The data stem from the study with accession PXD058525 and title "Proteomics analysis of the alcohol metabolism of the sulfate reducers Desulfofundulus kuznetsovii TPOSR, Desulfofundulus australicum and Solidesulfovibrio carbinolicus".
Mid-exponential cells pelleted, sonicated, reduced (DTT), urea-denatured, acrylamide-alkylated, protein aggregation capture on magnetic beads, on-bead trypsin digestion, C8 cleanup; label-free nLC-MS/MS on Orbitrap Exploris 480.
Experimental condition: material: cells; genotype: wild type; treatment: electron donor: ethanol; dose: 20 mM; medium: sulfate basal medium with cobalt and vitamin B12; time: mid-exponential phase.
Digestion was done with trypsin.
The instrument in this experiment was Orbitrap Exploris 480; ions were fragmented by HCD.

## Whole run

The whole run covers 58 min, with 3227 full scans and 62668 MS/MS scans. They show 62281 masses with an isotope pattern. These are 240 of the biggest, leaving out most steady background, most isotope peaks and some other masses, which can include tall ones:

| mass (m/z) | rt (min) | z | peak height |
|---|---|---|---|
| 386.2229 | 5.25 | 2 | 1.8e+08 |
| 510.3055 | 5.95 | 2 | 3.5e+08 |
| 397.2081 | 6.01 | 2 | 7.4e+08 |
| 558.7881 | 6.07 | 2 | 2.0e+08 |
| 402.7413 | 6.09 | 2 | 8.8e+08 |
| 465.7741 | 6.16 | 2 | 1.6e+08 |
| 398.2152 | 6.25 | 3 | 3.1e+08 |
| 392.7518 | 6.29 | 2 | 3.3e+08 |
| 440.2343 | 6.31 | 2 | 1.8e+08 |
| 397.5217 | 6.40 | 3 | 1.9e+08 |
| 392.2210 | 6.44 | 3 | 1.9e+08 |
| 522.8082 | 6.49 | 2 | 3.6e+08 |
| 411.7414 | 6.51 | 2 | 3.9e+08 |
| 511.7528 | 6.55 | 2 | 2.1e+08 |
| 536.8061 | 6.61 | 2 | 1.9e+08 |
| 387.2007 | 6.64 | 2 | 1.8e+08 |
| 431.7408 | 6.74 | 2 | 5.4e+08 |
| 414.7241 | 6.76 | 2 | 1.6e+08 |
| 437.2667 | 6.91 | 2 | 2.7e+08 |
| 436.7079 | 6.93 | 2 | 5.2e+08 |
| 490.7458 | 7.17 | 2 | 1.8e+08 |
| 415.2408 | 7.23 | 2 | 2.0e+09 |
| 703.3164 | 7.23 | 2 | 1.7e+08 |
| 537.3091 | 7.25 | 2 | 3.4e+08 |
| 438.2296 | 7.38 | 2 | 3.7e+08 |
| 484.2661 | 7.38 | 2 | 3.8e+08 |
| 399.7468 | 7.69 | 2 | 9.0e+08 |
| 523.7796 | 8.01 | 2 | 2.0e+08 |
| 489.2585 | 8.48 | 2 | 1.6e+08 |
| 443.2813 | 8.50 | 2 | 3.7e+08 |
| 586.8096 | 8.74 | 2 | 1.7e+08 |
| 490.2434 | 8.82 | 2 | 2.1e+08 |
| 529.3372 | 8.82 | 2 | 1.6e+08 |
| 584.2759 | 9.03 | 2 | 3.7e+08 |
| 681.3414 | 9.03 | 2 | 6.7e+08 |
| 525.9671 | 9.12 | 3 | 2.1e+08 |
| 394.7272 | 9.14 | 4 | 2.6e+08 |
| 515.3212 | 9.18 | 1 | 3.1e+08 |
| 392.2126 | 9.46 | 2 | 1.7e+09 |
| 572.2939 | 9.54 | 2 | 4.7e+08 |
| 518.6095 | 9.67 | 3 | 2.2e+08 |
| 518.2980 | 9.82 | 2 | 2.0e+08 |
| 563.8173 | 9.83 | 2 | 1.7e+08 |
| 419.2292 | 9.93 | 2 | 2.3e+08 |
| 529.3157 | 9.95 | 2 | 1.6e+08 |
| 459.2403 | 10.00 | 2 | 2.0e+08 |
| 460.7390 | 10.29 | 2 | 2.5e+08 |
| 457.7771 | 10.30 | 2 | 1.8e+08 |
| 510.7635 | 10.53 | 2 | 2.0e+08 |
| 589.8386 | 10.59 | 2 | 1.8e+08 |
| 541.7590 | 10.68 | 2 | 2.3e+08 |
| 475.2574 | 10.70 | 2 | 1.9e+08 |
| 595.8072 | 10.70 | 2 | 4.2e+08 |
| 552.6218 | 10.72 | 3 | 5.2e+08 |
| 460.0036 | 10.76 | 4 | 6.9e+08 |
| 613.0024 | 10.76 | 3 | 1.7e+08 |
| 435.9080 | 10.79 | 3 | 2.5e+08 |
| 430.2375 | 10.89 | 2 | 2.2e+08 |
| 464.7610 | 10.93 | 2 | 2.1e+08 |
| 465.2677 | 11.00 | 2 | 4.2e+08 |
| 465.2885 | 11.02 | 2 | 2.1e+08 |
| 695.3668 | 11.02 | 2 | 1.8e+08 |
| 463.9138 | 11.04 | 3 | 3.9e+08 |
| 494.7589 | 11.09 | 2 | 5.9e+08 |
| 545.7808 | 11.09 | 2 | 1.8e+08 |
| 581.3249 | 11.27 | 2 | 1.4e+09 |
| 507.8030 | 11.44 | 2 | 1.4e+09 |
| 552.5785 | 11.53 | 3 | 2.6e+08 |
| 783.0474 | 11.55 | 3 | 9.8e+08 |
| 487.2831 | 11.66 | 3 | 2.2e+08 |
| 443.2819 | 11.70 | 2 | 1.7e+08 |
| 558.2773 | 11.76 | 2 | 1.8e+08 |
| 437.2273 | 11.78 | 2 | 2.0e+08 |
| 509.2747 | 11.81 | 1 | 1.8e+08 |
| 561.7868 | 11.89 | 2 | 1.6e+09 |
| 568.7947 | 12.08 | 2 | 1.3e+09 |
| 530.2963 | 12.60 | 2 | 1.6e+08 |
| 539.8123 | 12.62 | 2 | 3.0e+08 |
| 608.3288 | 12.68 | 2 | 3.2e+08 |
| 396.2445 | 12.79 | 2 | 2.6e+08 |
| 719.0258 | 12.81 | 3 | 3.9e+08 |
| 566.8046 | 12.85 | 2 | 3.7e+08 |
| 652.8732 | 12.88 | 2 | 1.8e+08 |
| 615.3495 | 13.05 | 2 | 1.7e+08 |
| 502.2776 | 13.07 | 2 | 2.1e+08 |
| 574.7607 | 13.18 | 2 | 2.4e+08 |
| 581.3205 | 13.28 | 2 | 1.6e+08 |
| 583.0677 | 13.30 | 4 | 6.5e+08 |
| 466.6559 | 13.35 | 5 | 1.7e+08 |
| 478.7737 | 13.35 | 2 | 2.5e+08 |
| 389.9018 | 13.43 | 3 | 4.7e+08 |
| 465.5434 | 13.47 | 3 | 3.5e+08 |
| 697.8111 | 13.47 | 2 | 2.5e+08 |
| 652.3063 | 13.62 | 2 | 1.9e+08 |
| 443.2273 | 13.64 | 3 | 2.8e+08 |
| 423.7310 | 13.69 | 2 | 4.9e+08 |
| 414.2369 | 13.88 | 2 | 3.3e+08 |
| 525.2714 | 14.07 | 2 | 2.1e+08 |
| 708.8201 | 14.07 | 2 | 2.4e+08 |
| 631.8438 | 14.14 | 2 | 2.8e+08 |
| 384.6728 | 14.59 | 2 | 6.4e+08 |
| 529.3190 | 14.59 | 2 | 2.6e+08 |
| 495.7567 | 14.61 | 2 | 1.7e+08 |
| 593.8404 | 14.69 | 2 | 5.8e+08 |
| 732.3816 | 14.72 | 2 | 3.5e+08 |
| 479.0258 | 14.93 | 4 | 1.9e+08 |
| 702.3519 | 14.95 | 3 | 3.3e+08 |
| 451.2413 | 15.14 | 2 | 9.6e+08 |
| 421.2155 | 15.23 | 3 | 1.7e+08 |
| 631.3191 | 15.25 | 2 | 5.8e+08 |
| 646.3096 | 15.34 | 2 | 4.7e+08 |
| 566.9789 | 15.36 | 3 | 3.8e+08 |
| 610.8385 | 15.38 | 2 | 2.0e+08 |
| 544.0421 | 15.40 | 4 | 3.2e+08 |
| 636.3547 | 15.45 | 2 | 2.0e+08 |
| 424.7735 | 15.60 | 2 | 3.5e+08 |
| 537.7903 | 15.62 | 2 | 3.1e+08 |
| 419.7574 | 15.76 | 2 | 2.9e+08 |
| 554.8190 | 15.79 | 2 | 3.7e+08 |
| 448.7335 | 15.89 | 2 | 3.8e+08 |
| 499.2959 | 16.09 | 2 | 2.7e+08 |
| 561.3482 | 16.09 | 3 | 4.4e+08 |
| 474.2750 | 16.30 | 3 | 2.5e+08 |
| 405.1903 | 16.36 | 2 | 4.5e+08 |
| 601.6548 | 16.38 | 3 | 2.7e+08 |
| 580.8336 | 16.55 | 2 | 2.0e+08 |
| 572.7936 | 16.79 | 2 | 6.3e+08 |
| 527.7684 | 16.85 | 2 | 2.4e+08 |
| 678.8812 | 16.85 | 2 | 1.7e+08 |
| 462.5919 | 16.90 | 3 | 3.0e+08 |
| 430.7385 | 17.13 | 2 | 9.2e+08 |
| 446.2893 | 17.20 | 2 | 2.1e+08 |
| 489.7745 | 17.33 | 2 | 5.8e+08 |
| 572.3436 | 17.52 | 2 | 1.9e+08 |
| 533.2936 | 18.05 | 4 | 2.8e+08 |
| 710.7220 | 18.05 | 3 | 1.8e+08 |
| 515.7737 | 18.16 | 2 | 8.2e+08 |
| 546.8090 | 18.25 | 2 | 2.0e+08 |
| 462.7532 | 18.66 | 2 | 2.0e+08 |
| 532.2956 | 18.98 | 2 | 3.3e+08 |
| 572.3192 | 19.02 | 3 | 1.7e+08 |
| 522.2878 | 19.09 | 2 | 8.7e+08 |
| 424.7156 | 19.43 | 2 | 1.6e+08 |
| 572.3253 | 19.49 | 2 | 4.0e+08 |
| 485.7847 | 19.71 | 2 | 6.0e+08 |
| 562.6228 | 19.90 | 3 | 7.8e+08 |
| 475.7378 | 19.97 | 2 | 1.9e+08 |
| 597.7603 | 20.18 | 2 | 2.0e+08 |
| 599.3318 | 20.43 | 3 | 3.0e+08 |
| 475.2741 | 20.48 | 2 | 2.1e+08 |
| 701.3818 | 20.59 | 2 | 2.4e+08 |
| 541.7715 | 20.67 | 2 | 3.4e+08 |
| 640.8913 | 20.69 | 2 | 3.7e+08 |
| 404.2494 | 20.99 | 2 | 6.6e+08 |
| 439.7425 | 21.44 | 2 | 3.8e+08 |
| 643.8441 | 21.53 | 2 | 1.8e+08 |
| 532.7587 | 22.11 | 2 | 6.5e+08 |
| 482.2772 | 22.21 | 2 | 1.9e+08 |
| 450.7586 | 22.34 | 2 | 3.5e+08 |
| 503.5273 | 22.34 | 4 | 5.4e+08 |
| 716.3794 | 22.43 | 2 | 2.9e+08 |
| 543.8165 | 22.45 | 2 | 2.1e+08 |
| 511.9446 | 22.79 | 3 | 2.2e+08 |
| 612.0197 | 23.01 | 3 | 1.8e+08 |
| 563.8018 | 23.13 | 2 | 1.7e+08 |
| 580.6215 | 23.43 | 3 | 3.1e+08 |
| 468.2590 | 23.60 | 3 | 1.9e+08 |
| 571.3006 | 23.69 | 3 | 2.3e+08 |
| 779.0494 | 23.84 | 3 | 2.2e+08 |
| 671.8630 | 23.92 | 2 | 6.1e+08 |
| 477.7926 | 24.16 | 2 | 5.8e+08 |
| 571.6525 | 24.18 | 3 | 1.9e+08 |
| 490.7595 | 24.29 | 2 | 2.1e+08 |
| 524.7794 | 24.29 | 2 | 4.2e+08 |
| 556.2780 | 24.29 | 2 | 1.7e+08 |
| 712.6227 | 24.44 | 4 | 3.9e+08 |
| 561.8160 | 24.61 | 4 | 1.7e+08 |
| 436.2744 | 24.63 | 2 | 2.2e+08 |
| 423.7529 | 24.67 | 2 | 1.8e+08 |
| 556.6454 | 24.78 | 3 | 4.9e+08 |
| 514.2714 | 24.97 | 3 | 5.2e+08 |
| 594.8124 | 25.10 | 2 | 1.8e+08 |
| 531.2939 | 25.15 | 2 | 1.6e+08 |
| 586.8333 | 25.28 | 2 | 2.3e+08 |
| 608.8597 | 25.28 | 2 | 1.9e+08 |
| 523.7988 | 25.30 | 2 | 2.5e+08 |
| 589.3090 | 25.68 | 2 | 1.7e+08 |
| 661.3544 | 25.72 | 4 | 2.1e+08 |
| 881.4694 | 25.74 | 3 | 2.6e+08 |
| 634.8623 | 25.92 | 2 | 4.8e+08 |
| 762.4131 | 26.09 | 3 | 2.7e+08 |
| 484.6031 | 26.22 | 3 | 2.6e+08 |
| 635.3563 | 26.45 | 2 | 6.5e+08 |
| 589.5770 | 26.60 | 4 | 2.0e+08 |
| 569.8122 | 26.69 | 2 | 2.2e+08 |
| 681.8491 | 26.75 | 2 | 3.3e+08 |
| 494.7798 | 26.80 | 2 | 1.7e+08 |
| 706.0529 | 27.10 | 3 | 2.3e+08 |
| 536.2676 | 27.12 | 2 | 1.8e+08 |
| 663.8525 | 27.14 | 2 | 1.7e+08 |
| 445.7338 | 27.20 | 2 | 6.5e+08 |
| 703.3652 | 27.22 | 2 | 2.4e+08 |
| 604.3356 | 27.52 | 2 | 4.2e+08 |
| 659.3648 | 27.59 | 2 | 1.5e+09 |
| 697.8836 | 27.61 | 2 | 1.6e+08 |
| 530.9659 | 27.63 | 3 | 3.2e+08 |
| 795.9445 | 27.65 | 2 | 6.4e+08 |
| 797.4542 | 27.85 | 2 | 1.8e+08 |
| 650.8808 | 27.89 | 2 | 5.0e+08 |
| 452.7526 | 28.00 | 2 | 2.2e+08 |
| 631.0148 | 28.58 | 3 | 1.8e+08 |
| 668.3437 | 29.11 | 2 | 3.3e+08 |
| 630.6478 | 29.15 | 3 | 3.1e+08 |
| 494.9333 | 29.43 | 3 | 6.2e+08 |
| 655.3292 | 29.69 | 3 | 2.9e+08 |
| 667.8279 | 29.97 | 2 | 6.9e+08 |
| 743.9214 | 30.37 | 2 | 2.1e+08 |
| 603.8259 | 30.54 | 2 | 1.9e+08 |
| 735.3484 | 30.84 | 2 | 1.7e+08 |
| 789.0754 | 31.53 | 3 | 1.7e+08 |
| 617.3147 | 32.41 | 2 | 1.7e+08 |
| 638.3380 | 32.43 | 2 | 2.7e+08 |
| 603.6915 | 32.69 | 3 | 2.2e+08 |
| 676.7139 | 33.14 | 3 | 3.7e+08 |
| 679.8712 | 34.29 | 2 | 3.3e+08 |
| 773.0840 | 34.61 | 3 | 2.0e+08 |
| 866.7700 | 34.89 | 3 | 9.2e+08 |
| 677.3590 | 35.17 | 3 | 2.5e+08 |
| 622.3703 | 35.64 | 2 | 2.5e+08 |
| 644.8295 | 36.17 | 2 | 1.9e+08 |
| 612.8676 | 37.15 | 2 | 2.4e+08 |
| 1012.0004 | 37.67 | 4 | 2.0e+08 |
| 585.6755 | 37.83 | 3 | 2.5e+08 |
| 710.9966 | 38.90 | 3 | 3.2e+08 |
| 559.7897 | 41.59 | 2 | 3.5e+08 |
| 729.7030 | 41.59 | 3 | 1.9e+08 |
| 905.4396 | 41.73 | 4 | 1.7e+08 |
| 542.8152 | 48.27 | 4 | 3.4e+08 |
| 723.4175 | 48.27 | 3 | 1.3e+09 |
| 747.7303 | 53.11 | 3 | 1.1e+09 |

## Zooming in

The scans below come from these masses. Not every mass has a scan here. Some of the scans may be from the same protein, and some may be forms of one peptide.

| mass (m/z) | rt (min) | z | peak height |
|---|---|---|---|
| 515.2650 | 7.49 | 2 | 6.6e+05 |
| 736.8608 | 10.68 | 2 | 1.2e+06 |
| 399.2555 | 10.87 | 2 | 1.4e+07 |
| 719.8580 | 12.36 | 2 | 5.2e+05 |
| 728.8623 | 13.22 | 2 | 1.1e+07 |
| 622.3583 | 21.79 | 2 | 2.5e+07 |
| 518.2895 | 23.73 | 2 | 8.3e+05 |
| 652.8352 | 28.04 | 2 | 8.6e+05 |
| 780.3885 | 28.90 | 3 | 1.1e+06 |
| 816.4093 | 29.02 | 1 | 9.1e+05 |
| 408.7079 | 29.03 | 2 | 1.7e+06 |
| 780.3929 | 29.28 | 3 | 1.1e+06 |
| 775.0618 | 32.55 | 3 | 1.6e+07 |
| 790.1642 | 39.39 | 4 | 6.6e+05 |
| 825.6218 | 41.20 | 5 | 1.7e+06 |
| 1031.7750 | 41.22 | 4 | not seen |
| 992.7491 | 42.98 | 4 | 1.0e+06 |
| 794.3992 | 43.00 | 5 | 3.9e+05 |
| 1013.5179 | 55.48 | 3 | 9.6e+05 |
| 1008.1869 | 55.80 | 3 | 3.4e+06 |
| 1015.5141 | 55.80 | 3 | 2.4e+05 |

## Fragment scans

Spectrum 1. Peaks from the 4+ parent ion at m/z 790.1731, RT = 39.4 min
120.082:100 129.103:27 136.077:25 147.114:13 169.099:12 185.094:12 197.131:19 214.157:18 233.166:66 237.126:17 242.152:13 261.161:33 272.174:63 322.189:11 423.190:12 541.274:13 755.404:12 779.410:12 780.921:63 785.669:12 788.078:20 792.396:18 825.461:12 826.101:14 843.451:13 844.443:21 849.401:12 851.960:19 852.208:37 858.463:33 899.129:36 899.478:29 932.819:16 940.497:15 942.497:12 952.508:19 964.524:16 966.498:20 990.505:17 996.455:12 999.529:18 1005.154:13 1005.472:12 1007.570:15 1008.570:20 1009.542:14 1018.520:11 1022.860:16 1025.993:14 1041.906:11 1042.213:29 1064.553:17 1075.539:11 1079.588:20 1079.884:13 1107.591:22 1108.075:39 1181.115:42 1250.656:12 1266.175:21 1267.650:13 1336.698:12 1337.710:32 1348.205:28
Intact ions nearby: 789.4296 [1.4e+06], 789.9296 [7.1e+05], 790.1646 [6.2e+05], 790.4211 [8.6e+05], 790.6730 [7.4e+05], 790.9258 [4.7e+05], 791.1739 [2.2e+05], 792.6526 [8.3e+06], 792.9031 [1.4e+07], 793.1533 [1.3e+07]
Interpretation: LFTTYGIFSEAELKSREEIYLEQYVK picked at isotope +1, likely, 70%
From: Glutamine synthetase type III (C3Y92_15645, A0A4P6HNE3, Solidesulfovibrio carbinolicus), if the peptide is right
What each peak is:
y1: 147.114
y7: 942.497
y14^2: 899.478
y16^2: 999.529
y18^2: 1107.591
y19^2: 1181.115
y21^2: 1266.175
b2: 261.161
b15^2: 844.443
b19^2: 1108.075
y1-18: 129.103
b14-17^2: 792.396
a2: 233.166
p-17^4: 785.669
int TTYG: 423.190
imm. F: 120.082
imm. Y: 136.077

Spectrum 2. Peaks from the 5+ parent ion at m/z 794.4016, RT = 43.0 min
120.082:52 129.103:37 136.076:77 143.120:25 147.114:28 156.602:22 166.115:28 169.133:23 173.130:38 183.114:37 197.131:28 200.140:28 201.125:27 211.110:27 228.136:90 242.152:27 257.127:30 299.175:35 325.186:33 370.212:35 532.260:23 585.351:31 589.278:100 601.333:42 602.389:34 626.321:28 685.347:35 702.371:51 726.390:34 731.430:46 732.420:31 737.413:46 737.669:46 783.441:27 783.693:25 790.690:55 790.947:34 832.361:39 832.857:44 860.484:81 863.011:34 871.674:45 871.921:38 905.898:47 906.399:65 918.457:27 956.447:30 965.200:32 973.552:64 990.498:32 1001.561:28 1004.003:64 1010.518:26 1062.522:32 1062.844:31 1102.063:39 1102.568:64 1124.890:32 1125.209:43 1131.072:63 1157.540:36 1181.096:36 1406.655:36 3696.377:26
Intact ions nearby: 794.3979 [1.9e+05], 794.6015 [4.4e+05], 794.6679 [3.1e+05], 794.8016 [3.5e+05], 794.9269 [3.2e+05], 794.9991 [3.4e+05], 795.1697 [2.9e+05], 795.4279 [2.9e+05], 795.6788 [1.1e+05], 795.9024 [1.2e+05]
Interpretation: LNAAVQSVIQEIIKEHDAVVFNGDGYSEEWHAEAAK, probable, 90%
From: Glutamine synthetase type III (C3Y92_15645, A0A4P6HNE3, Solidesulfovibrio carbinolicus)
What each peak is:
y1: 147.114
y10: 1157.540
y15^2: 832.361
y16^2: 905.898
y28^3: 1062.522
b2: 228.136
b3: 299.175
b4: 370.212
b8: 783.441
y1-18: 129.103
y2-17: 201.125
b2-17: 211.110
a2: 200.140
int AAV: 242.152
int NAA: 257.127
imm. F: 120.082
imm. Y: 136.076
y15^2 13C: 832.857
y16^2 13C: 906.399

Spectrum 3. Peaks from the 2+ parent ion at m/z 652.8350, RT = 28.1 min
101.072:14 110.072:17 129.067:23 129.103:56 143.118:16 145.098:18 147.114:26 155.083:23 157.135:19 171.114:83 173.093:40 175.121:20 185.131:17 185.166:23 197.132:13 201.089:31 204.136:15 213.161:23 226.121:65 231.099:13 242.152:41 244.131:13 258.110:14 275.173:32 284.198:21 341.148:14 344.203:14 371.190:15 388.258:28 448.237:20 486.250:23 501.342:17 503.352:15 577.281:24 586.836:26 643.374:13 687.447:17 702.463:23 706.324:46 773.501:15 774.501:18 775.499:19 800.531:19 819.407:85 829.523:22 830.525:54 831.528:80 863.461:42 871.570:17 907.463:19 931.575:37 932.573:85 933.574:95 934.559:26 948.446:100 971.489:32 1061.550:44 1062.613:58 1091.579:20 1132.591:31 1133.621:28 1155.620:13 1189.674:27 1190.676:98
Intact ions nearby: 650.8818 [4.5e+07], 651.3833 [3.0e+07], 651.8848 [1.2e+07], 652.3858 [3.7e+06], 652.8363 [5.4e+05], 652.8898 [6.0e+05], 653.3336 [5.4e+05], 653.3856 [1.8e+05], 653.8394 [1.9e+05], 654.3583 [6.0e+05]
Interpretation: ATALELEEAMAR, confident, 99%
From: Uncharacterized protein (C3Y92_13155, A0A4V0YR05, Solidesulfovibrio carbinolicus)
What each peak is:
y1: 175.121
y4: 448.237
y5: 577.281
y6: 706.324
y7: 819.407
y8: 948.446
y9: 1061.550
b2: 173.093
b3: 244.131
b2-18: 155.083
b3-18: 226.121
a2: 145.098
Likely also present: IIGRDAETDLALLKIEGK/3 at m/z 652.39, with y1 147.114, y2 204.136, b3 284.198, y6 687.447, y7 800.531, y8 871.570, b9 971.489

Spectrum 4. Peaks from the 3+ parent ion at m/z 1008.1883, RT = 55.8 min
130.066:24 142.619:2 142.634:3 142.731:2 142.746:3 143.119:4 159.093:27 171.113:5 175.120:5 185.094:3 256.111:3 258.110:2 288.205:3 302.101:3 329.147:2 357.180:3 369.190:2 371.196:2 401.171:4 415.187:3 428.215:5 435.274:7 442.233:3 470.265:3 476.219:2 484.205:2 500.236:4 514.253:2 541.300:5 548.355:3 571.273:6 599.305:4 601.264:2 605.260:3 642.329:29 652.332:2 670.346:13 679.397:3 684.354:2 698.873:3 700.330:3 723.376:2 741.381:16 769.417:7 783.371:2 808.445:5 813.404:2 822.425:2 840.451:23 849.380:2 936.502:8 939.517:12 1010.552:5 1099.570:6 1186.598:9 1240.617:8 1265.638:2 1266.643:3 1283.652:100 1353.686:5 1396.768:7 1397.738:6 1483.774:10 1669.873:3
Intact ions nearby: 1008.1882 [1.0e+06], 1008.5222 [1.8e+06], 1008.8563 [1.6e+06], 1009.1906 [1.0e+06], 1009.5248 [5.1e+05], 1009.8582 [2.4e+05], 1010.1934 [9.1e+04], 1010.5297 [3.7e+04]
Interpretation: AVADALEAVVADDLWSLPSYQEMLFIR, confident, 99%
From: Glutamine synthetase type III (C3Y92_15645, A0A4P6HNE3, Solidesulfovibrio carbinolicus)
What each peak is:
y1: 175.120
y2: 288.205
y3: 435.274
y4: 548.355
y5: 679.397
y6: 808.445
y7: 936.502
y8: 1099.570
y9: 1186.598
y10: 1283.652
y10^2: 642.329
y11^2: 698.873
y12: 1483.774
y13: 1669.873
b2: 171.113
b4: 357.180
b5: 428.215
b6: 541.300
b7: 670.346
b8: 741.381
b9: 840.451
b10: 939.517
b11: 1010.552
b13: 1240.617
b14: 1353.686
y10-18: 1265.638
y10-17: 1266.643
b7-18: 652.332
b8-18: 723.376
b9-18: 822.425
a2: 143.119
int PS: 185.094
int QE: 258.110
int ADD: 302.101
int ADAL: 371.196
int VADD: 401.171
int ADDL: 415.187
int PSYQ: 476.219
int PSYQE: 605.260
imm. W: 159.093

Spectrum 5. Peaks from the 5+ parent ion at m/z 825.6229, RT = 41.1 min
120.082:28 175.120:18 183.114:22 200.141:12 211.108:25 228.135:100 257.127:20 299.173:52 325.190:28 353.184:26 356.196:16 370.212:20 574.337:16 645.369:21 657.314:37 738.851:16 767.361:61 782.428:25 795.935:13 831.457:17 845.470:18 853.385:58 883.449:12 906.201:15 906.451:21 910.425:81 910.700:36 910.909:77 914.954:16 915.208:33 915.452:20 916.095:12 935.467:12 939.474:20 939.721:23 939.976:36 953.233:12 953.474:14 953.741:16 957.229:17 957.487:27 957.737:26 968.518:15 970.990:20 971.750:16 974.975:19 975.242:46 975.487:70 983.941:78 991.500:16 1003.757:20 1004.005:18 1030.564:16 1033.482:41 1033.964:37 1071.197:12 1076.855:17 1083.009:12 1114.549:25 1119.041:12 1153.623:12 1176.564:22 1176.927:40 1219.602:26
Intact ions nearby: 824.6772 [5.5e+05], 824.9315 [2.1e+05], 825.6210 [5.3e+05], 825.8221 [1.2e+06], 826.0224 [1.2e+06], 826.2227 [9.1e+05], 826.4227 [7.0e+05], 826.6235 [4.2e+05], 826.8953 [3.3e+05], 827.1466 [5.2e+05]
Compared with scan 2, the neutral mass is about 156.11 Da heavier. The peaks in common include scan 2's b2, b3 and b4. Shifted by that mass, divided by the ion's charge: scan 2's y16^2 to 983.941 (y17^2 here), y28^3 to 1114.549 (y29^3 here).
Interpretation: LNAAVQSVIQEIIKEHDAVVFNGDGYSEEWHAEAAKR, confident, 99%
From: Glutamine synthetase type III (C3Y92_15645, A0A4P6HNE3, Solidesulfovibrio carbinolicus)
What each peak is:
y1: 175.120
y5: 574.337
y6: 645.369
y7: 782.428
y8: 968.518
y11^2: 657.314
y12^2: 738.851
y13^2: 767.361
y15^2: 853.385
y17^2: 983.941
y18^2: 1033.482
y19^2: 1083.009
y28^3: 1076.855
y29^3: 1114.549
b2: 228.135
b3: 299.173
b4: 370.212
b11: 1153.623
b2-17: 211.108
b4-17: 353.184
a2: 200.141
int NAA: 257.127
int NAAV: 356.196
imm. F: 120.082

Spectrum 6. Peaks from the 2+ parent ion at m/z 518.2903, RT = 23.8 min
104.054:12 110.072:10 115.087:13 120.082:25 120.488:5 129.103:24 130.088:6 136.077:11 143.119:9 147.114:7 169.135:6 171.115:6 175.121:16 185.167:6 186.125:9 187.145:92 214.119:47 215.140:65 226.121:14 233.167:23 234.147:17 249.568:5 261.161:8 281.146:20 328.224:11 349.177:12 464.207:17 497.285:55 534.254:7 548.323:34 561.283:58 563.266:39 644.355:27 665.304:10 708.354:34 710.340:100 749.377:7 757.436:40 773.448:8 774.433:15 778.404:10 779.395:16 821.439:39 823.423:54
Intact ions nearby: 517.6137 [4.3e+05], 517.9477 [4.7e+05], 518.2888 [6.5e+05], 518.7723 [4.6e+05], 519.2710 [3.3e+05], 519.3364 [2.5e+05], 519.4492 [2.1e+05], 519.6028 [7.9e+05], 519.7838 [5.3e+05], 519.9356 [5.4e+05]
Interpretation: TIIFPAAM[+15.9949]R, confident, 98%
From: Glutamine synthetase type III (C3Y92_15645, A0A4P6HNE3, Solidesulfovibrio carbinolicus)
What each peak is:
y1: 175.121
y5: 561.283
y5^2: 281.146
y6: 708.354
y7: 821.439
b2: 215.140
b3: 328.224
y5-64: 497.285
y6-64: 644.355
y7-64: 757.436
a2: 187.145
imm. M: 104.054
imm. F: 120.082

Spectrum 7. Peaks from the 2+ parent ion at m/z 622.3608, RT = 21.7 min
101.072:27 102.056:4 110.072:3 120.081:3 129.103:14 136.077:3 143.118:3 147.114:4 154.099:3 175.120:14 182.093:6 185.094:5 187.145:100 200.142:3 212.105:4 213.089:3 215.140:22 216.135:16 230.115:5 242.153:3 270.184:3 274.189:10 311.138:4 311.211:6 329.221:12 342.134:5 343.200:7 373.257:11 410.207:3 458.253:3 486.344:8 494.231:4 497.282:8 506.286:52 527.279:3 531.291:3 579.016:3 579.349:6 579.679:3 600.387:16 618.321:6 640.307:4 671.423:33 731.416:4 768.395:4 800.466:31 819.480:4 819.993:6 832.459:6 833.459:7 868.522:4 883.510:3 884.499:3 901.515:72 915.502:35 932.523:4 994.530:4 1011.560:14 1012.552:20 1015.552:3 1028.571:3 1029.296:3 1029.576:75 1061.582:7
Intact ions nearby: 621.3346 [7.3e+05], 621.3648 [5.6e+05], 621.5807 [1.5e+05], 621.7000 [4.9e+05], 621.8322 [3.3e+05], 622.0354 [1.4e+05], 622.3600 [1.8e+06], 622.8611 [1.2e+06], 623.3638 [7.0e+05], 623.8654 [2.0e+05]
Interpretation: TIQTEANLVVR, confident, 99%
From: Glutamine synthetase type III (C3Y92_15645, A0A4P6HNE3, Solidesulfovibrio carbinolicus)
What each peak is:
y1: 175.120
y2: 274.189
y3: 373.257
y4: 486.344
y5: 600.387
y6: 671.423
y7: 800.466
y8: 901.515
y9: 1029.576
b2: 215.140
b3: 343.200
y8-18: 883.510
y9-18: 1011.560
y9-17: 1012.552
y9-18^2: 506.286
a2: 187.145
int QT-18: 212.105
int QT: 230.115
int IQ: 242.153
imm. Q: 101.072
imm. E: 102.056

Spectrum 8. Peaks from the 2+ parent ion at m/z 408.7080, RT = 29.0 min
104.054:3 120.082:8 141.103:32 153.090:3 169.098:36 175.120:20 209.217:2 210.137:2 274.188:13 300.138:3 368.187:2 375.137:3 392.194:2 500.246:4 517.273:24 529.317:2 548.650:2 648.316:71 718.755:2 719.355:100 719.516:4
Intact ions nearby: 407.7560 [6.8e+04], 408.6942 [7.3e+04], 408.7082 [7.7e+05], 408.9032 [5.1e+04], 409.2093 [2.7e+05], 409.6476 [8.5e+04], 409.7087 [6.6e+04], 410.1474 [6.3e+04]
Interpretation: PAMNEVR, confident, 99%
From: Glutamine synthetase type III (C3Y92_15645, A0A4P6HNE3, Solidesulfovibrio carbinolicus)
What each peak is:
y1: 175.120
y2: 274.188
y4: 517.273
y5: 648.316
y6: 719.355
b2: 169.098
b3: 300.138
y4-17: 500.246
a2: 141.103
int MNE: 375.137
imm. M: 104.054

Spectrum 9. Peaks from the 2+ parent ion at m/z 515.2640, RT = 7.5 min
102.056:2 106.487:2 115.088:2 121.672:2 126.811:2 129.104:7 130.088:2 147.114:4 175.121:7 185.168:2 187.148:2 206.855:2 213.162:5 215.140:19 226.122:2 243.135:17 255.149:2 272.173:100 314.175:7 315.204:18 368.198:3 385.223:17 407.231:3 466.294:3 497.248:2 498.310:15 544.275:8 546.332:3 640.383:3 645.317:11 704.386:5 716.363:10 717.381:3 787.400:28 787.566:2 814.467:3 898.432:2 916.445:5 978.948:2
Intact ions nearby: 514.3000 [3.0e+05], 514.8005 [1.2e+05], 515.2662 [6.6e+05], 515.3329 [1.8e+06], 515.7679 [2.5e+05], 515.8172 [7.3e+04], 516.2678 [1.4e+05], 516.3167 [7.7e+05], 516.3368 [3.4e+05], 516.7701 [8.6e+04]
Interpretation: LEAATGGDPAK, probable, 90%
From: Glutamine synthetase type III (C3Y92_15645, A0A4P6HNE3, Solidesulfovibrio carbinolicus)
What each peak is:
y1: 147.114
y3: 315.204
y6: 544.275
y7: 645.317
y8: 716.363
y9: 787.400
y10: 916.445
b2: 243.135
b3: 314.175
y1-18: 129.104
y1-17: 130.088
y10-18: 898.432
a2: 215.140
imm. E: 102.056

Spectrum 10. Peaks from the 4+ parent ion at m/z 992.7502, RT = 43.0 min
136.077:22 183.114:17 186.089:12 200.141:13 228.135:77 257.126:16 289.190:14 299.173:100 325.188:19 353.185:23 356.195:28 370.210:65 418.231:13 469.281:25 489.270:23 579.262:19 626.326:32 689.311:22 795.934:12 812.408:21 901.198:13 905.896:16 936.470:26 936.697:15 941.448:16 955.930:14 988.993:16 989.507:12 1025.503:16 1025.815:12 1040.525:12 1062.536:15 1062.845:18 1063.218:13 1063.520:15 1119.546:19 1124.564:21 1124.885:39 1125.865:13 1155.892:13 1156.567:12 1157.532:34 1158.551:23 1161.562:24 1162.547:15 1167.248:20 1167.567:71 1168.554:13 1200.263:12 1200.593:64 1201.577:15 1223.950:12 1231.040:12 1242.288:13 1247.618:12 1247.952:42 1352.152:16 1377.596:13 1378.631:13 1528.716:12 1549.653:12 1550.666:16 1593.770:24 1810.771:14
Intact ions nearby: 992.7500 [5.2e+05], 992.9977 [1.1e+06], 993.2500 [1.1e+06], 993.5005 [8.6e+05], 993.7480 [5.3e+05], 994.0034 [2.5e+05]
The same neutral mass as scan 2, at another charge and at about the same time. Recurring here: scan 2's b2, b3, b4, y10, y16^2 and y28^3.
Interpretation: LNAAVQSVIQEIIKEHDAVVFNGDGYSEEWHAEAAK, probable, 90%
From: Glutamine synthetase type III (C3Y92_15645, A0A4P6HNE3, Solidesulfovibrio carbinolicus)
What each peak is:
y3: 289.190
y4: 418.231
y5: 489.270
y6: 626.326
y7: 812.408
y8: 941.448
y10: 1157.532
y10^2: 579.262
y12: 1377.596
y12^2: 689.311
y14: 1549.653
y16: 1810.771
y16^2: 905.896
y22^2: 1231.040
y28^3: 1062.536
y30^3: 1124.564
y31^3: 1167.248
y32^3: 1200.263
y33^3: 1223.950
y34^3: 1247.618
b2: 228.135
b3: 299.173
b4: 370.210
b5: 469.281
b4-17: 353.185
a2: 200.141
int NA: 186.089
int NAA: 257.126
int NAAV: 356.195
imm. Y: 136.077
y34^3 13C: 1247.952
y14 13C: 1550.666

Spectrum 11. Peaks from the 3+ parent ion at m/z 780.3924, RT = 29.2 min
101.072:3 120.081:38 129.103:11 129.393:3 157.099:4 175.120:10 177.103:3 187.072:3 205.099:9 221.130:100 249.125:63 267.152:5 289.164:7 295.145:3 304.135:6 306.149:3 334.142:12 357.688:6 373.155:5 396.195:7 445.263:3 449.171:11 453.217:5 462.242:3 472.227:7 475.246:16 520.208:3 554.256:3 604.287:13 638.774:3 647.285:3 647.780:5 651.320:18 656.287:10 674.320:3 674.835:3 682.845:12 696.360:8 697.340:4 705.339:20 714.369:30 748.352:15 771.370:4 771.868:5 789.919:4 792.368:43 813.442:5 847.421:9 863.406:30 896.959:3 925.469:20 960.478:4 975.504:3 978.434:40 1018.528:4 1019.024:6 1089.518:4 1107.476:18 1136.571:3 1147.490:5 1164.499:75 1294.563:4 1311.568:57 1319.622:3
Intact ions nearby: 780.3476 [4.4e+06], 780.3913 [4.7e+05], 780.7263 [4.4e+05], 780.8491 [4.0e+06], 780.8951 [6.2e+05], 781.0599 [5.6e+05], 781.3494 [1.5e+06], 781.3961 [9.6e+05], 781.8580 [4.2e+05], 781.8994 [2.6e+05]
Interpretation: GVM[+15.9949]SVGVDTLPPLPMDPGDRNR, confident, 99%
From: Glutamine synthetase type III (C3Y92_15645, A0A4P6HNE3, Solidesulfovibrio carbinolicus)
What each peak is:
y1: 175.120
y2: 289.164
y3: 445.263
y6: 714.369
y6^2: 357.688
y12^2: 682.845
y14^2: 789.919
y15^2: 847.421
y16^2: 896.959
y17^2: 925.469
y19^2: 1018.528
b2: 157.099
b3: 304.135
y6-18: 696.360
y6-17: 697.340
b4-18: 373.155
b5-18: 472.227
a2: 129.103
y19^2 13C: 1019.024
Likely also present: TFFGEDASTEWNR/2 at m/z 780.35, with b2 249.125, b3 396.195, b4 453.217, y3 475.246, y4 604.287, y5 705.339, y6 792.368, y7 863.406, y8 978.434, y9 1107.476, y10 1164.499, y11 1311.568

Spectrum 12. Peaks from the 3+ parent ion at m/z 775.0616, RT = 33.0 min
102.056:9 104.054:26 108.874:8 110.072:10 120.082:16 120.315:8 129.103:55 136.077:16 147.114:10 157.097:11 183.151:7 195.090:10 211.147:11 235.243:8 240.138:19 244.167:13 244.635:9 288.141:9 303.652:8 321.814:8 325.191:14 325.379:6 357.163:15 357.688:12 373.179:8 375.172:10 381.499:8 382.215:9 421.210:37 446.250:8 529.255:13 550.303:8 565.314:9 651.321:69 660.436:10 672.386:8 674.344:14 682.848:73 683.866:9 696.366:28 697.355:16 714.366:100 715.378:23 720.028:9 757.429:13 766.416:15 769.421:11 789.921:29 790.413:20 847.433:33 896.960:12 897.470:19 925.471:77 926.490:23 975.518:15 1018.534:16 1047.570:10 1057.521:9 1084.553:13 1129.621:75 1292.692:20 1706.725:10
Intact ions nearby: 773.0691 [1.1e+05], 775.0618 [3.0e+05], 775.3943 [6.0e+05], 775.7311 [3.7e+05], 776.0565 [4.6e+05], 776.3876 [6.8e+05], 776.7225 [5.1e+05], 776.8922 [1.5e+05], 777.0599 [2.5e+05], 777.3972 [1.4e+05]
Compared with scan 11, this peptide measures about 15.99 Da lighter. The peaks in common include scan 11's y6, y6^2, y12^2, y14^2, y15^2, y16^2, y17^2 and y19^2. Moved by the same mass: that scan's b3 to 288.141.
Interpretation: GVMSVGVDTLPPLPMDPGDRNR, probable, 90%
From: Glutamine synthetase type III (C3Y92_15645, A0A4P6HNE3, Solidesulfovibrio carbinolicus)
What each peak is:
y6: 714.366
y6^2: 357.688
y9^2: 529.255
y12^2: 682.848
y14^2: 789.921
y15^2: 847.433
y16^2: 896.960
y17^2: 925.471
y19^2: 1018.534
b2: 157.097
b3: 288.141
b4: 375.172
y6-18: 696.366
y6-17: 697.355
y12-17^2: 674.344
b4-18: 357.163
a2: 129.103
int LP-28: 183.151
int LP: 211.147
int PPLPMD: 651.321
imm. M: 104.054

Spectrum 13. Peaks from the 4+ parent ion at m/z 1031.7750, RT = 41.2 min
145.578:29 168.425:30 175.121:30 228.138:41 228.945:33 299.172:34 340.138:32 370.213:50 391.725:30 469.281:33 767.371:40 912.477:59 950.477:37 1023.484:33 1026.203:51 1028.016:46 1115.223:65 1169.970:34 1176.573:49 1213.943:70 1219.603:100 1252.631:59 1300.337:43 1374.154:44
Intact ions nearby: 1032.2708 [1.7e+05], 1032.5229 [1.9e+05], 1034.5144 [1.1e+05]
The same neutral mass as scan 5, at another charge and at about the same time. Recurring here: scan 5's b2, b3, b4, y1 and y13^2.
Interpretation: LNAAVQSVIQEIIKEHDAVVFNGDGYSEEWHAEAAKR, possible, 60%
From: Glutamine synthetase type III (C3Y92_15645, A0A4P6HNE3, Solidesulfovibrio carbinolicus), if the peptide is right
What each peak is:
y1: 175.121
y7^2: 391.725
y13^2: 767.371
y31^3: 1176.573
b2: 228.138
b3: 299.172
b4: 370.213
b5: 469.281
y8-18: 950.477

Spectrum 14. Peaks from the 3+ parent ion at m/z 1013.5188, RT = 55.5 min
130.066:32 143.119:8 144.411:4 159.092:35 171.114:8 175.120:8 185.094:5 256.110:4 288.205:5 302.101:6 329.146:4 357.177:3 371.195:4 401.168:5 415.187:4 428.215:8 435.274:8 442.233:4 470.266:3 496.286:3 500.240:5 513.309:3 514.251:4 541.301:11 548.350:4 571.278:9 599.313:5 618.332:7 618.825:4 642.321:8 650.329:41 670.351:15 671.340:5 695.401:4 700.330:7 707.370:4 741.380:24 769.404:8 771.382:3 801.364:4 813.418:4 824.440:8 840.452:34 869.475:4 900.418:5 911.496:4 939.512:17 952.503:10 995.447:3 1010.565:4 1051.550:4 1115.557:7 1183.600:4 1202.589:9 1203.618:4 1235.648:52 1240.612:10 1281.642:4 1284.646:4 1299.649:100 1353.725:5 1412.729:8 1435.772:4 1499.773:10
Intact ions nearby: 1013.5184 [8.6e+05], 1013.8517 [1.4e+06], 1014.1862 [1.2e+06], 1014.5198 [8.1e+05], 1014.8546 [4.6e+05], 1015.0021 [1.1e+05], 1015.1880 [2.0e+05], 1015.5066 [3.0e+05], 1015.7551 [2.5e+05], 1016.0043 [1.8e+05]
Compared with scan 4, this peptide measures about 15.99 Da heavier. Recurring here: that scan's b9, b10, b11, b13, y1, y2, y3 and y4. Moved by the same mass: that scan's y5 to 695.401, y6 to 824.440, y7 to 952.503, y8 to 1115.557, y9 to 1202.589.
Interpretation: AVADALEAVVADDLWSLPSYQEM[+15.9949]LFIR, confident, 99%
From: Glutamine synthetase type III (C3Y92_15645, A0A4P6HNE3, Solidesulfovibrio carbinolicus)
What each peak is:
y1: 175.120
y2: 288.205
y3: 435.274
y4: 548.350
y5: 695.401
y6: 824.440
y7: 952.503
y8: 1115.557
y9: 1202.589
y10: 1299.649
y10^2: 650.329
y11: 1412.729
y12: 1499.773
b2: 171.114
b4: 357.177
b5: 428.215
b6: 541.301
b7: 670.351
b8: 741.380
b9: 840.452
b10: 939.512
b11: 1010.565
b13: 1240.612
b14: 1353.725
y10-64: 1235.648
y10-18: 1281.642
y10-64^2: 618.332
y12-64: 1435.772
a2: 143.119
a6: 513.309
int PS: 185.094
int ADD: 302.101
int ADAL: 371.195
int VADD: 401.168
int ADDL: 415.187
imm. W: 159.092

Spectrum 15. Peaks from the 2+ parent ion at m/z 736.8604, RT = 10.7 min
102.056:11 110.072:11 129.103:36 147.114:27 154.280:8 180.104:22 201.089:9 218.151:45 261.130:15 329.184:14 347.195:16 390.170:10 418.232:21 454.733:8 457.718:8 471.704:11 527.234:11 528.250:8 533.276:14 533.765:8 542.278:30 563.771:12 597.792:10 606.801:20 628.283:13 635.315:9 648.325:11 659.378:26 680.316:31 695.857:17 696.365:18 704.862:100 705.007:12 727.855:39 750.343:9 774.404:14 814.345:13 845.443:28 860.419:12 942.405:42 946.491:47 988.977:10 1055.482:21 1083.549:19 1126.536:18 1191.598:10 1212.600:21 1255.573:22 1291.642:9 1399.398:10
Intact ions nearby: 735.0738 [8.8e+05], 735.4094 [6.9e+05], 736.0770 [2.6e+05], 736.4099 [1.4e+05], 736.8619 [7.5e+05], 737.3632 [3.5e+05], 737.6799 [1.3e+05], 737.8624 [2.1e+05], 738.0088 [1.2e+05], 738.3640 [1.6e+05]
Interpretation: IM[+15.9949]EHTADGALAEAK, confident, 99%
From: Glutamine synthetase type III (C3Y92_15645, A0A4P6HNE3, Solidesulfovibrio carbinolicus)
What each peak is:
y1: 147.114
y2: 218.151
y3: 347.195
y4: 418.232
y7: 659.378
y8: 774.404
y9: 845.443
y10: 946.491
y11: 1083.549
y11^2: 542.278
y12: 1212.600
y12^2: 606.801
y13^2: 680.316
b2: 261.130
b3: 390.170
b4: 527.234
b5: 628.283
b7: 814.345
b9: 942.405
b9^2: 471.704
b10: 1055.482
b10^2: 528.250
b11: 1126.536
b11^2: 563.771
b12: 1255.573
y1-18: 129.103
y3-18: 329.184
y11-18^2: 533.276
y11-17^2: 533.765
y12-18^2: 597.792
b6-64: 635.315
b7-64: 750.343
p-64^2: 704.862
p-18^2: 727.855
int AE: 201.089
imm. E: 102.056
imm. H: 110.072

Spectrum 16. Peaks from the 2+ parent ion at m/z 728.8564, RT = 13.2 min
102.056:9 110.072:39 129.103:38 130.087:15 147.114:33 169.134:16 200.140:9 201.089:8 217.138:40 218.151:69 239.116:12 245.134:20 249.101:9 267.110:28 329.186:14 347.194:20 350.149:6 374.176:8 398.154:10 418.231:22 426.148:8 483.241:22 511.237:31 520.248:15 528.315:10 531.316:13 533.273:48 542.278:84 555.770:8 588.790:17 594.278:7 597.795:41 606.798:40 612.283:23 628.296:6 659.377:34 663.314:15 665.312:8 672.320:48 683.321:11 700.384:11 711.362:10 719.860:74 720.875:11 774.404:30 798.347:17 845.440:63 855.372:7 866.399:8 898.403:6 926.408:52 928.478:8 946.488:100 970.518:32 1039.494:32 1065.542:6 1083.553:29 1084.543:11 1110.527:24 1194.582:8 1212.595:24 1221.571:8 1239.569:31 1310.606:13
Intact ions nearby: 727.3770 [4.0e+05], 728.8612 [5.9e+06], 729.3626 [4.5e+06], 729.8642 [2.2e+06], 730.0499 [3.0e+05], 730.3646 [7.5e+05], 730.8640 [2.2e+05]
Relative to scan 15, the neutral mass is about 16.01 Da lighter. The peaks in common include scan 15's y7, y8, y9, y10, y11, y11^2, y12 and y12^2. Moved by the same mass: scan 15's b4 to 511.237, b5 to 612.283, b7 to 798.347, b9 to 926.408, b10 to 1039.494.
Interpretation: IMEHTADGALAEAK, probable, 90%
From: Glutamine synthetase type III (C3Y92_15645, A0A4P6HNE3, Solidesulfovibrio carbinolicus)
What each peak is:
y1: 147.114
y2: 218.151
y3: 347.194
y4: 418.231
y5: 531.316
y7: 659.377
y8: 774.404
y9: 845.440
y10: 946.488
y11: 1083.553
y11^2: 542.278
y12: 1212.595
y12^2: 606.798
y13^2: 672.320
b2: 245.134
b3: 374.176
b4: 511.237
b5: 612.283
b6: 683.321
b7: 798.347
b8: 855.372
b9: 926.408
b10: 1039.494
b10^2: 520.248
b11: 1110.527
b11^2: 555.770
b12: 1239.569
b13: 1310.606
y1-18: 129.103
y1-17: 130.087
y2-18: 200.140
y3-18: 329.186
y10-18: 928.478
y11-18: 1065.542
y11-18^2: 533.273
y12-18: 1194.582
y12-18^2: 597.795
y13-18^2: 663.314
b5-18: 594.278
b6-18: 665.312
b12-18: 1221.571
a2: 217.138
a4: 483.241
p-18^2: 719.860
int AE: 201.089
int HT: 239.116
int EH-18: 249.101
int EH: 267.110
int MEH: 398.154
imm. E: 102.056
imm. H: 110.072

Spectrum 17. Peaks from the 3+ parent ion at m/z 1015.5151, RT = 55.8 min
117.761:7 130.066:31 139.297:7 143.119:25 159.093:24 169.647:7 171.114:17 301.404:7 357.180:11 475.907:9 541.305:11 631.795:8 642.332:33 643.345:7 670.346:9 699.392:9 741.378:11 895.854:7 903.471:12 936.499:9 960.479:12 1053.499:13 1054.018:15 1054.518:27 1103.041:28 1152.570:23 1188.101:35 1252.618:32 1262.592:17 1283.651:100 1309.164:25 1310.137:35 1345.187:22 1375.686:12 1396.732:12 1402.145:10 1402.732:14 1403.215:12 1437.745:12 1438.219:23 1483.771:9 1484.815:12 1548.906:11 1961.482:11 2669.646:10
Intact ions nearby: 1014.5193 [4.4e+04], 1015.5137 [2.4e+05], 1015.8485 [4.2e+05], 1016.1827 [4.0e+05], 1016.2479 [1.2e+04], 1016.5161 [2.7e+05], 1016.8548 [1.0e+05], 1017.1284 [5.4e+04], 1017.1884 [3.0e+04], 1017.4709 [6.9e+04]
Relative to scan 4, this peptide measures about 21.98 Da heavier. Shared peaks include scan 4's b4, b6, b7, b8, y7, y10, y10^2 and y12. Moved by the same mass: that scan's b13 to 1262.592, b14 to 1375.686.
Interpretation: AVADALEAVVADDLWSLPSYQEMLFIR, carrying a sodium ion in place of a proton (+21.982 Da) at an undetermined site, probable, 90%
From: Glutamine synthetase type III (C3Y92_15645, A0A4P6HNE3, Solidesulfovibrio carbinolicus)
What each peak is:
y7: 936.499
y10: 1283.651
y10^2: 642.332
y11: 1396.732
y12: 1483.771
y15^2: 960.479
y17^2: 1053.499
y18^2: 1103.041
y19^2: 1152.570
y20^2: 1188.101
y21^2: 1252.618
y22^2: 1309.164
b2: 171.114
b4: 357.180
b6: 541.305
b7: 670.346
b8: 741.378
b13: 1262.592
b14: 1375.686
a2: 143.119
imm. W: 159.093

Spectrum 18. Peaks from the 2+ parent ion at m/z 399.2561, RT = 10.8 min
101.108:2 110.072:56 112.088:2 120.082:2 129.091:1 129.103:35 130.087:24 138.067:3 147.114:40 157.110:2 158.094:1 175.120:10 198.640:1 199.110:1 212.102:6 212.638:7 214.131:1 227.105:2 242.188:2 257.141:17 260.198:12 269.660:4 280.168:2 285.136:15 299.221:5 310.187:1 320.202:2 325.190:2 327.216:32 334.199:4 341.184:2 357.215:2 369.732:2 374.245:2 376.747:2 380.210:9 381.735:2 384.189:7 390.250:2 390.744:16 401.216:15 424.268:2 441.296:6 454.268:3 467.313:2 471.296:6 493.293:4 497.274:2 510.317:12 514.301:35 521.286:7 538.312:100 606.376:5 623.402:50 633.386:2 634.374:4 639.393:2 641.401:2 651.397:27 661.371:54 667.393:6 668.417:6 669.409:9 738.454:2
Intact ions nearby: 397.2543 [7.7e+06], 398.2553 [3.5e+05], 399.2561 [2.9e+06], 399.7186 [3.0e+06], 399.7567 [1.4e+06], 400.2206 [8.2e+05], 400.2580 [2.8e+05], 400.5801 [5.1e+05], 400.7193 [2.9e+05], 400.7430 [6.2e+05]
Interpretation: RGLPNLK, confident, 99%
From: Glutamine synthetase type III (C3Y92_15645, A0A4P6HNE3, Solidesulfovibrio carbinolicus)
What each peak is:
y1: 147.114
y2: 260.198
y3: 374.245
y4: 471.296
y6: 641.401
b2: 214.131
b3: 327.216
b4: 424.268
b4^2: 212.638
b5: 538.312
b5^2: 269.660
b6: 651.397
y1-18: 129.103
y1-17: 130.087
y2-18: 242.188
y3-17: 357.215
y4-17: 454.268
b3-17: 310.187
b5-17: 521.286
b6-18: 633.386
b6-17: 634.374
a3: 299.221
a5: 510.317
a6: 623.402
p-18^2: 390.250
p-17^2: 390.744
int PN: 212.102
int LPN: 325.190
imm. K: 101.108
imm. R-17: 112.088

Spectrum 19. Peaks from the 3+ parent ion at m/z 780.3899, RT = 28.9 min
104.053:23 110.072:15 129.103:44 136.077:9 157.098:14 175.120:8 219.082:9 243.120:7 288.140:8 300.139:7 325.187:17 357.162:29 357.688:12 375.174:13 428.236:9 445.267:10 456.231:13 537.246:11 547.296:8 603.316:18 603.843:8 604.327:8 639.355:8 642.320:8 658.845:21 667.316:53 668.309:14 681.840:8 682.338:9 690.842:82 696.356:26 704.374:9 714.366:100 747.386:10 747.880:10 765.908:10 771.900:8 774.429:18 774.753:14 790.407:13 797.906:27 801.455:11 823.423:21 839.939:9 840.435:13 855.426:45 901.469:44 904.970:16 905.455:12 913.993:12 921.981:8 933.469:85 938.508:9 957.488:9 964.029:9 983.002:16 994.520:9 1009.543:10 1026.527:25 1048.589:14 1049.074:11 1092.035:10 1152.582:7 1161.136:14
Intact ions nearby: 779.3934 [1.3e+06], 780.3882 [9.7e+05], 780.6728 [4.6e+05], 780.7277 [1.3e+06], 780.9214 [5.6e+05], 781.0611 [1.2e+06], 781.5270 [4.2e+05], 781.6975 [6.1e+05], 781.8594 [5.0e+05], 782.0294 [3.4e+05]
Same precursor as scan 11 and at about the same time. A modification may sit on another residue here, which would move the fragments between the two sites. Recurring here: scan 11's b2, y1, y3, y6 and y6^2.
Interpretation: GVMSVGVDTLPPLPM[+15.9949]DPGDRNR, confident, 99%
From: Glutamine synthetase type III (C3Y92_15645, A0A4P6HNE3, Solidesulfovibrio carbinolicus)
What each peak is:
y1: 175.120
y3: 445.267
y6: 714.366
y6^2: 357.688
y9^2: 537.246
y11^2: 642.320
y12^2: 690.842
y13^2: 747.386
y14^2: 797.906
y15^2: 855.426
y16^2: 904.970
y17^2: 933.469
y18^2: 983.002
y19^2: 1026.527
y20^2: 1092.035
b2: 157.098
b3: 288.140
b4: 375.174
y3-17: 428.236
y6-18: 696.356
y12-64^2: 658.845
y12-18^2: 681.840
y12-17^2: 682.338
y14-64^2: 765.908
y15-64^2: 823.423
y17-64^2: 901.469
y19-64^2: 994.520
b4-18: 357.162
b5-18: 456.231
a2: 129.103
int MS: 219.082
int PPLPM[+15.9949]D: 667.316
imm. M: 104.053

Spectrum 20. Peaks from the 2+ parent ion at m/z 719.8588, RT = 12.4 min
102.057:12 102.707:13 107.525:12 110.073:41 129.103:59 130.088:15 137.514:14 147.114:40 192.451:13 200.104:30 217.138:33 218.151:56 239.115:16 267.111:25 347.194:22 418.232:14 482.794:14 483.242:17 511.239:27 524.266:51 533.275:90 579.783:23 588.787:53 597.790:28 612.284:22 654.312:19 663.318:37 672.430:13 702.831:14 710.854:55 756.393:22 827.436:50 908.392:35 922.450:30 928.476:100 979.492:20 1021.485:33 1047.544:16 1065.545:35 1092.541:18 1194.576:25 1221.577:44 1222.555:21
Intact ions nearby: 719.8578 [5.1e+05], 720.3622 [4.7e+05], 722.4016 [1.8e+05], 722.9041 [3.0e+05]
Compared with scan 16, this peptide measures about 18.00 Da lighter. The peaks in common include that scan's b4, b5, y1, y2, y3 and y4. Moved by the same mass: that scan's b9 to 908.392, b10 to 1021.485, b11 to 1092.541, b12 to 1221.577, y8 to 756.393.
Interpretation: IMEHTAD[-18.0106]GALAEAK, probable, 85%
From: Glutamine synthetase type III (C3Y92_15645, A0A4P6HNE3, Solidesulfovibrio carbinolicus)
What each peak is:
y1: 147.114
y2: 218.151
y3: 347.194
y4: 418.232
y8: 756.393
y9: 827.436
y10: 928.476
y11: 1065.545
y11^2: 533.275
y12: 1194.576
y12^2: 597.790
y13^2: 663.318
b4: 511.239
b5: 612.284
b9: 908.392
b10: 1021.485
b11: 1092.541
b12: 1221.577
y1-18: 129.103
y1-17: 130.088
y11-18: 1047.544
y11-18^2: 524.266
y12-18^2: 588.787
y13-18^2: 654.312
a2: 217.138
a4: 483.242
p-18^2: 710.854
int HT: 239.115
int EH: 267.111
imm. E: 102.057
imm. H: 110.073

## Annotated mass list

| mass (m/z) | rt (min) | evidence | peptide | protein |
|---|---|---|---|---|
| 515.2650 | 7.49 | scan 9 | LEAATGGDPAK | Glutamine synthetase type III (A0A4P6HNE3) |
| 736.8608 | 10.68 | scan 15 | IM[+15.9949]EHTADGALAEAK | Glutamine synthetase type III (A0A4P6HNE3) |
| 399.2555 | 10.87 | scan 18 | RGLPNLK | Glutamine synthetase type III (A0A4P6HNE3) |
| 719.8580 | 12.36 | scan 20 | IMEHTAD[-18.0106]GALAEAK | Glutamine synthetase type III (A0A4P6HNE3) |
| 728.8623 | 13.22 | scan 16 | IMEHTADGALAEAK | Glutamine synthetase type III (A0A4P6HNE3) |
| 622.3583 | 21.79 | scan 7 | TIQTEANLVVR | Glutamine synthetase type III (A0A4P6HNE3) |
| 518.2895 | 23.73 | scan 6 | TIIFPAAM[+15.9949]R | Glutamine synthetase type III (A0A4P6HNE3) |
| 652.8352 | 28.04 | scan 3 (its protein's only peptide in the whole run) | ATALELEEAMAR | Uncharacterized protein (A0A4V0YR05) (rests on one peptide) |
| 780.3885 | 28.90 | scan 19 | GVMSVGVDTLPPLPM[+15.9949]DPGDRNR | Glutamine synthetase type III (A0A4P6HNE3) |
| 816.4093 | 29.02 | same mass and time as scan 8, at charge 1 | PAMNEVR | Glutamine synthetase type III (A0A4P6HNE3) |
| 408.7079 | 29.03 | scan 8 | PAMNEVR | Glutamine synthetase type III (A0A4P6HNE3) |
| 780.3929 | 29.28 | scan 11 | GVM[+15.9949]SVGVDTLPPLPMDPGDRNR | Glutamine synthetase type III (A0A4P6HNE3) |
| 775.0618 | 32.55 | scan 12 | GVMSVGVDTLPPLPMDPGDRNR | Glutamine synthetase type III (A0A4P6HNE3) |
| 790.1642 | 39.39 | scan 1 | LFTTYGIFSEAELKSREEIYLEQYVK picked at isotope +1 (uncertain) | Glutamine synthetase type III (A0A4P6HNE3), if the peptide is right |
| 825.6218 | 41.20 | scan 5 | LNAAVQSVIQEIIKEHDAVVFNGDGYSEEWHAEAAKR | Glutamine synthetase type III (A0A4P6HNE3) |
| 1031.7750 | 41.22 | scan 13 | LNAAVQSVIQEIIKEHDAVVFNGDGYSEEWHAEAAKR (uncertain) | Glutamine synthetase type III (A0A4P6HNE3), if the peptide is right |
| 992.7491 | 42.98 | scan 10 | LNAAVQSVIQEIIKEHDAVVFNGDGYSEEWHAEAAK | Glutamine synthetase type III (A0A4P6HNE3) |
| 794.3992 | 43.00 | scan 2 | LNAAVQSVIQEIIKEHDAVVFNGDGYSEEWHAEAAK | Glutamine synthetase type III (A0A4P6HNE3) |
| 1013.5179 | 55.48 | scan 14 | AVADALEAVVADDLWSLPSYQEM[+15.9949]LFIR | Glutamine synthetase type III (A0A4P6HNE3) |
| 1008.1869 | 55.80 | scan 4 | AVADALEAVVADDLWSLPSYQEMLFIR | Glutamine synthetase type III (A0A4P6HNE3) |
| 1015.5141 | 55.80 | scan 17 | AVADALEAVVADDLWSLPSYQEMLFIR and a sodium ion in place of a proton (+21.982 Da), position not fixed by the fragments | Glutamine synthetase type III (A0A4P6HNE3) |

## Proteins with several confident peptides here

- Scans 2, 4, 5, 6, 7, 8, 9, 10, 11, 12, 14, 15, 16, 17, 18, 19 and 20: 10 peptides of Glutamine synthetase type III (C3Y92_15645, A0A4P6HNE3, Solidesulfovibrio carbinolicus). These scans cover residues 445-466, 510-563, 606-616, 620-628, 672-685 and 693-726 of its 726 residues. Scans 1 and 13 may belong here too.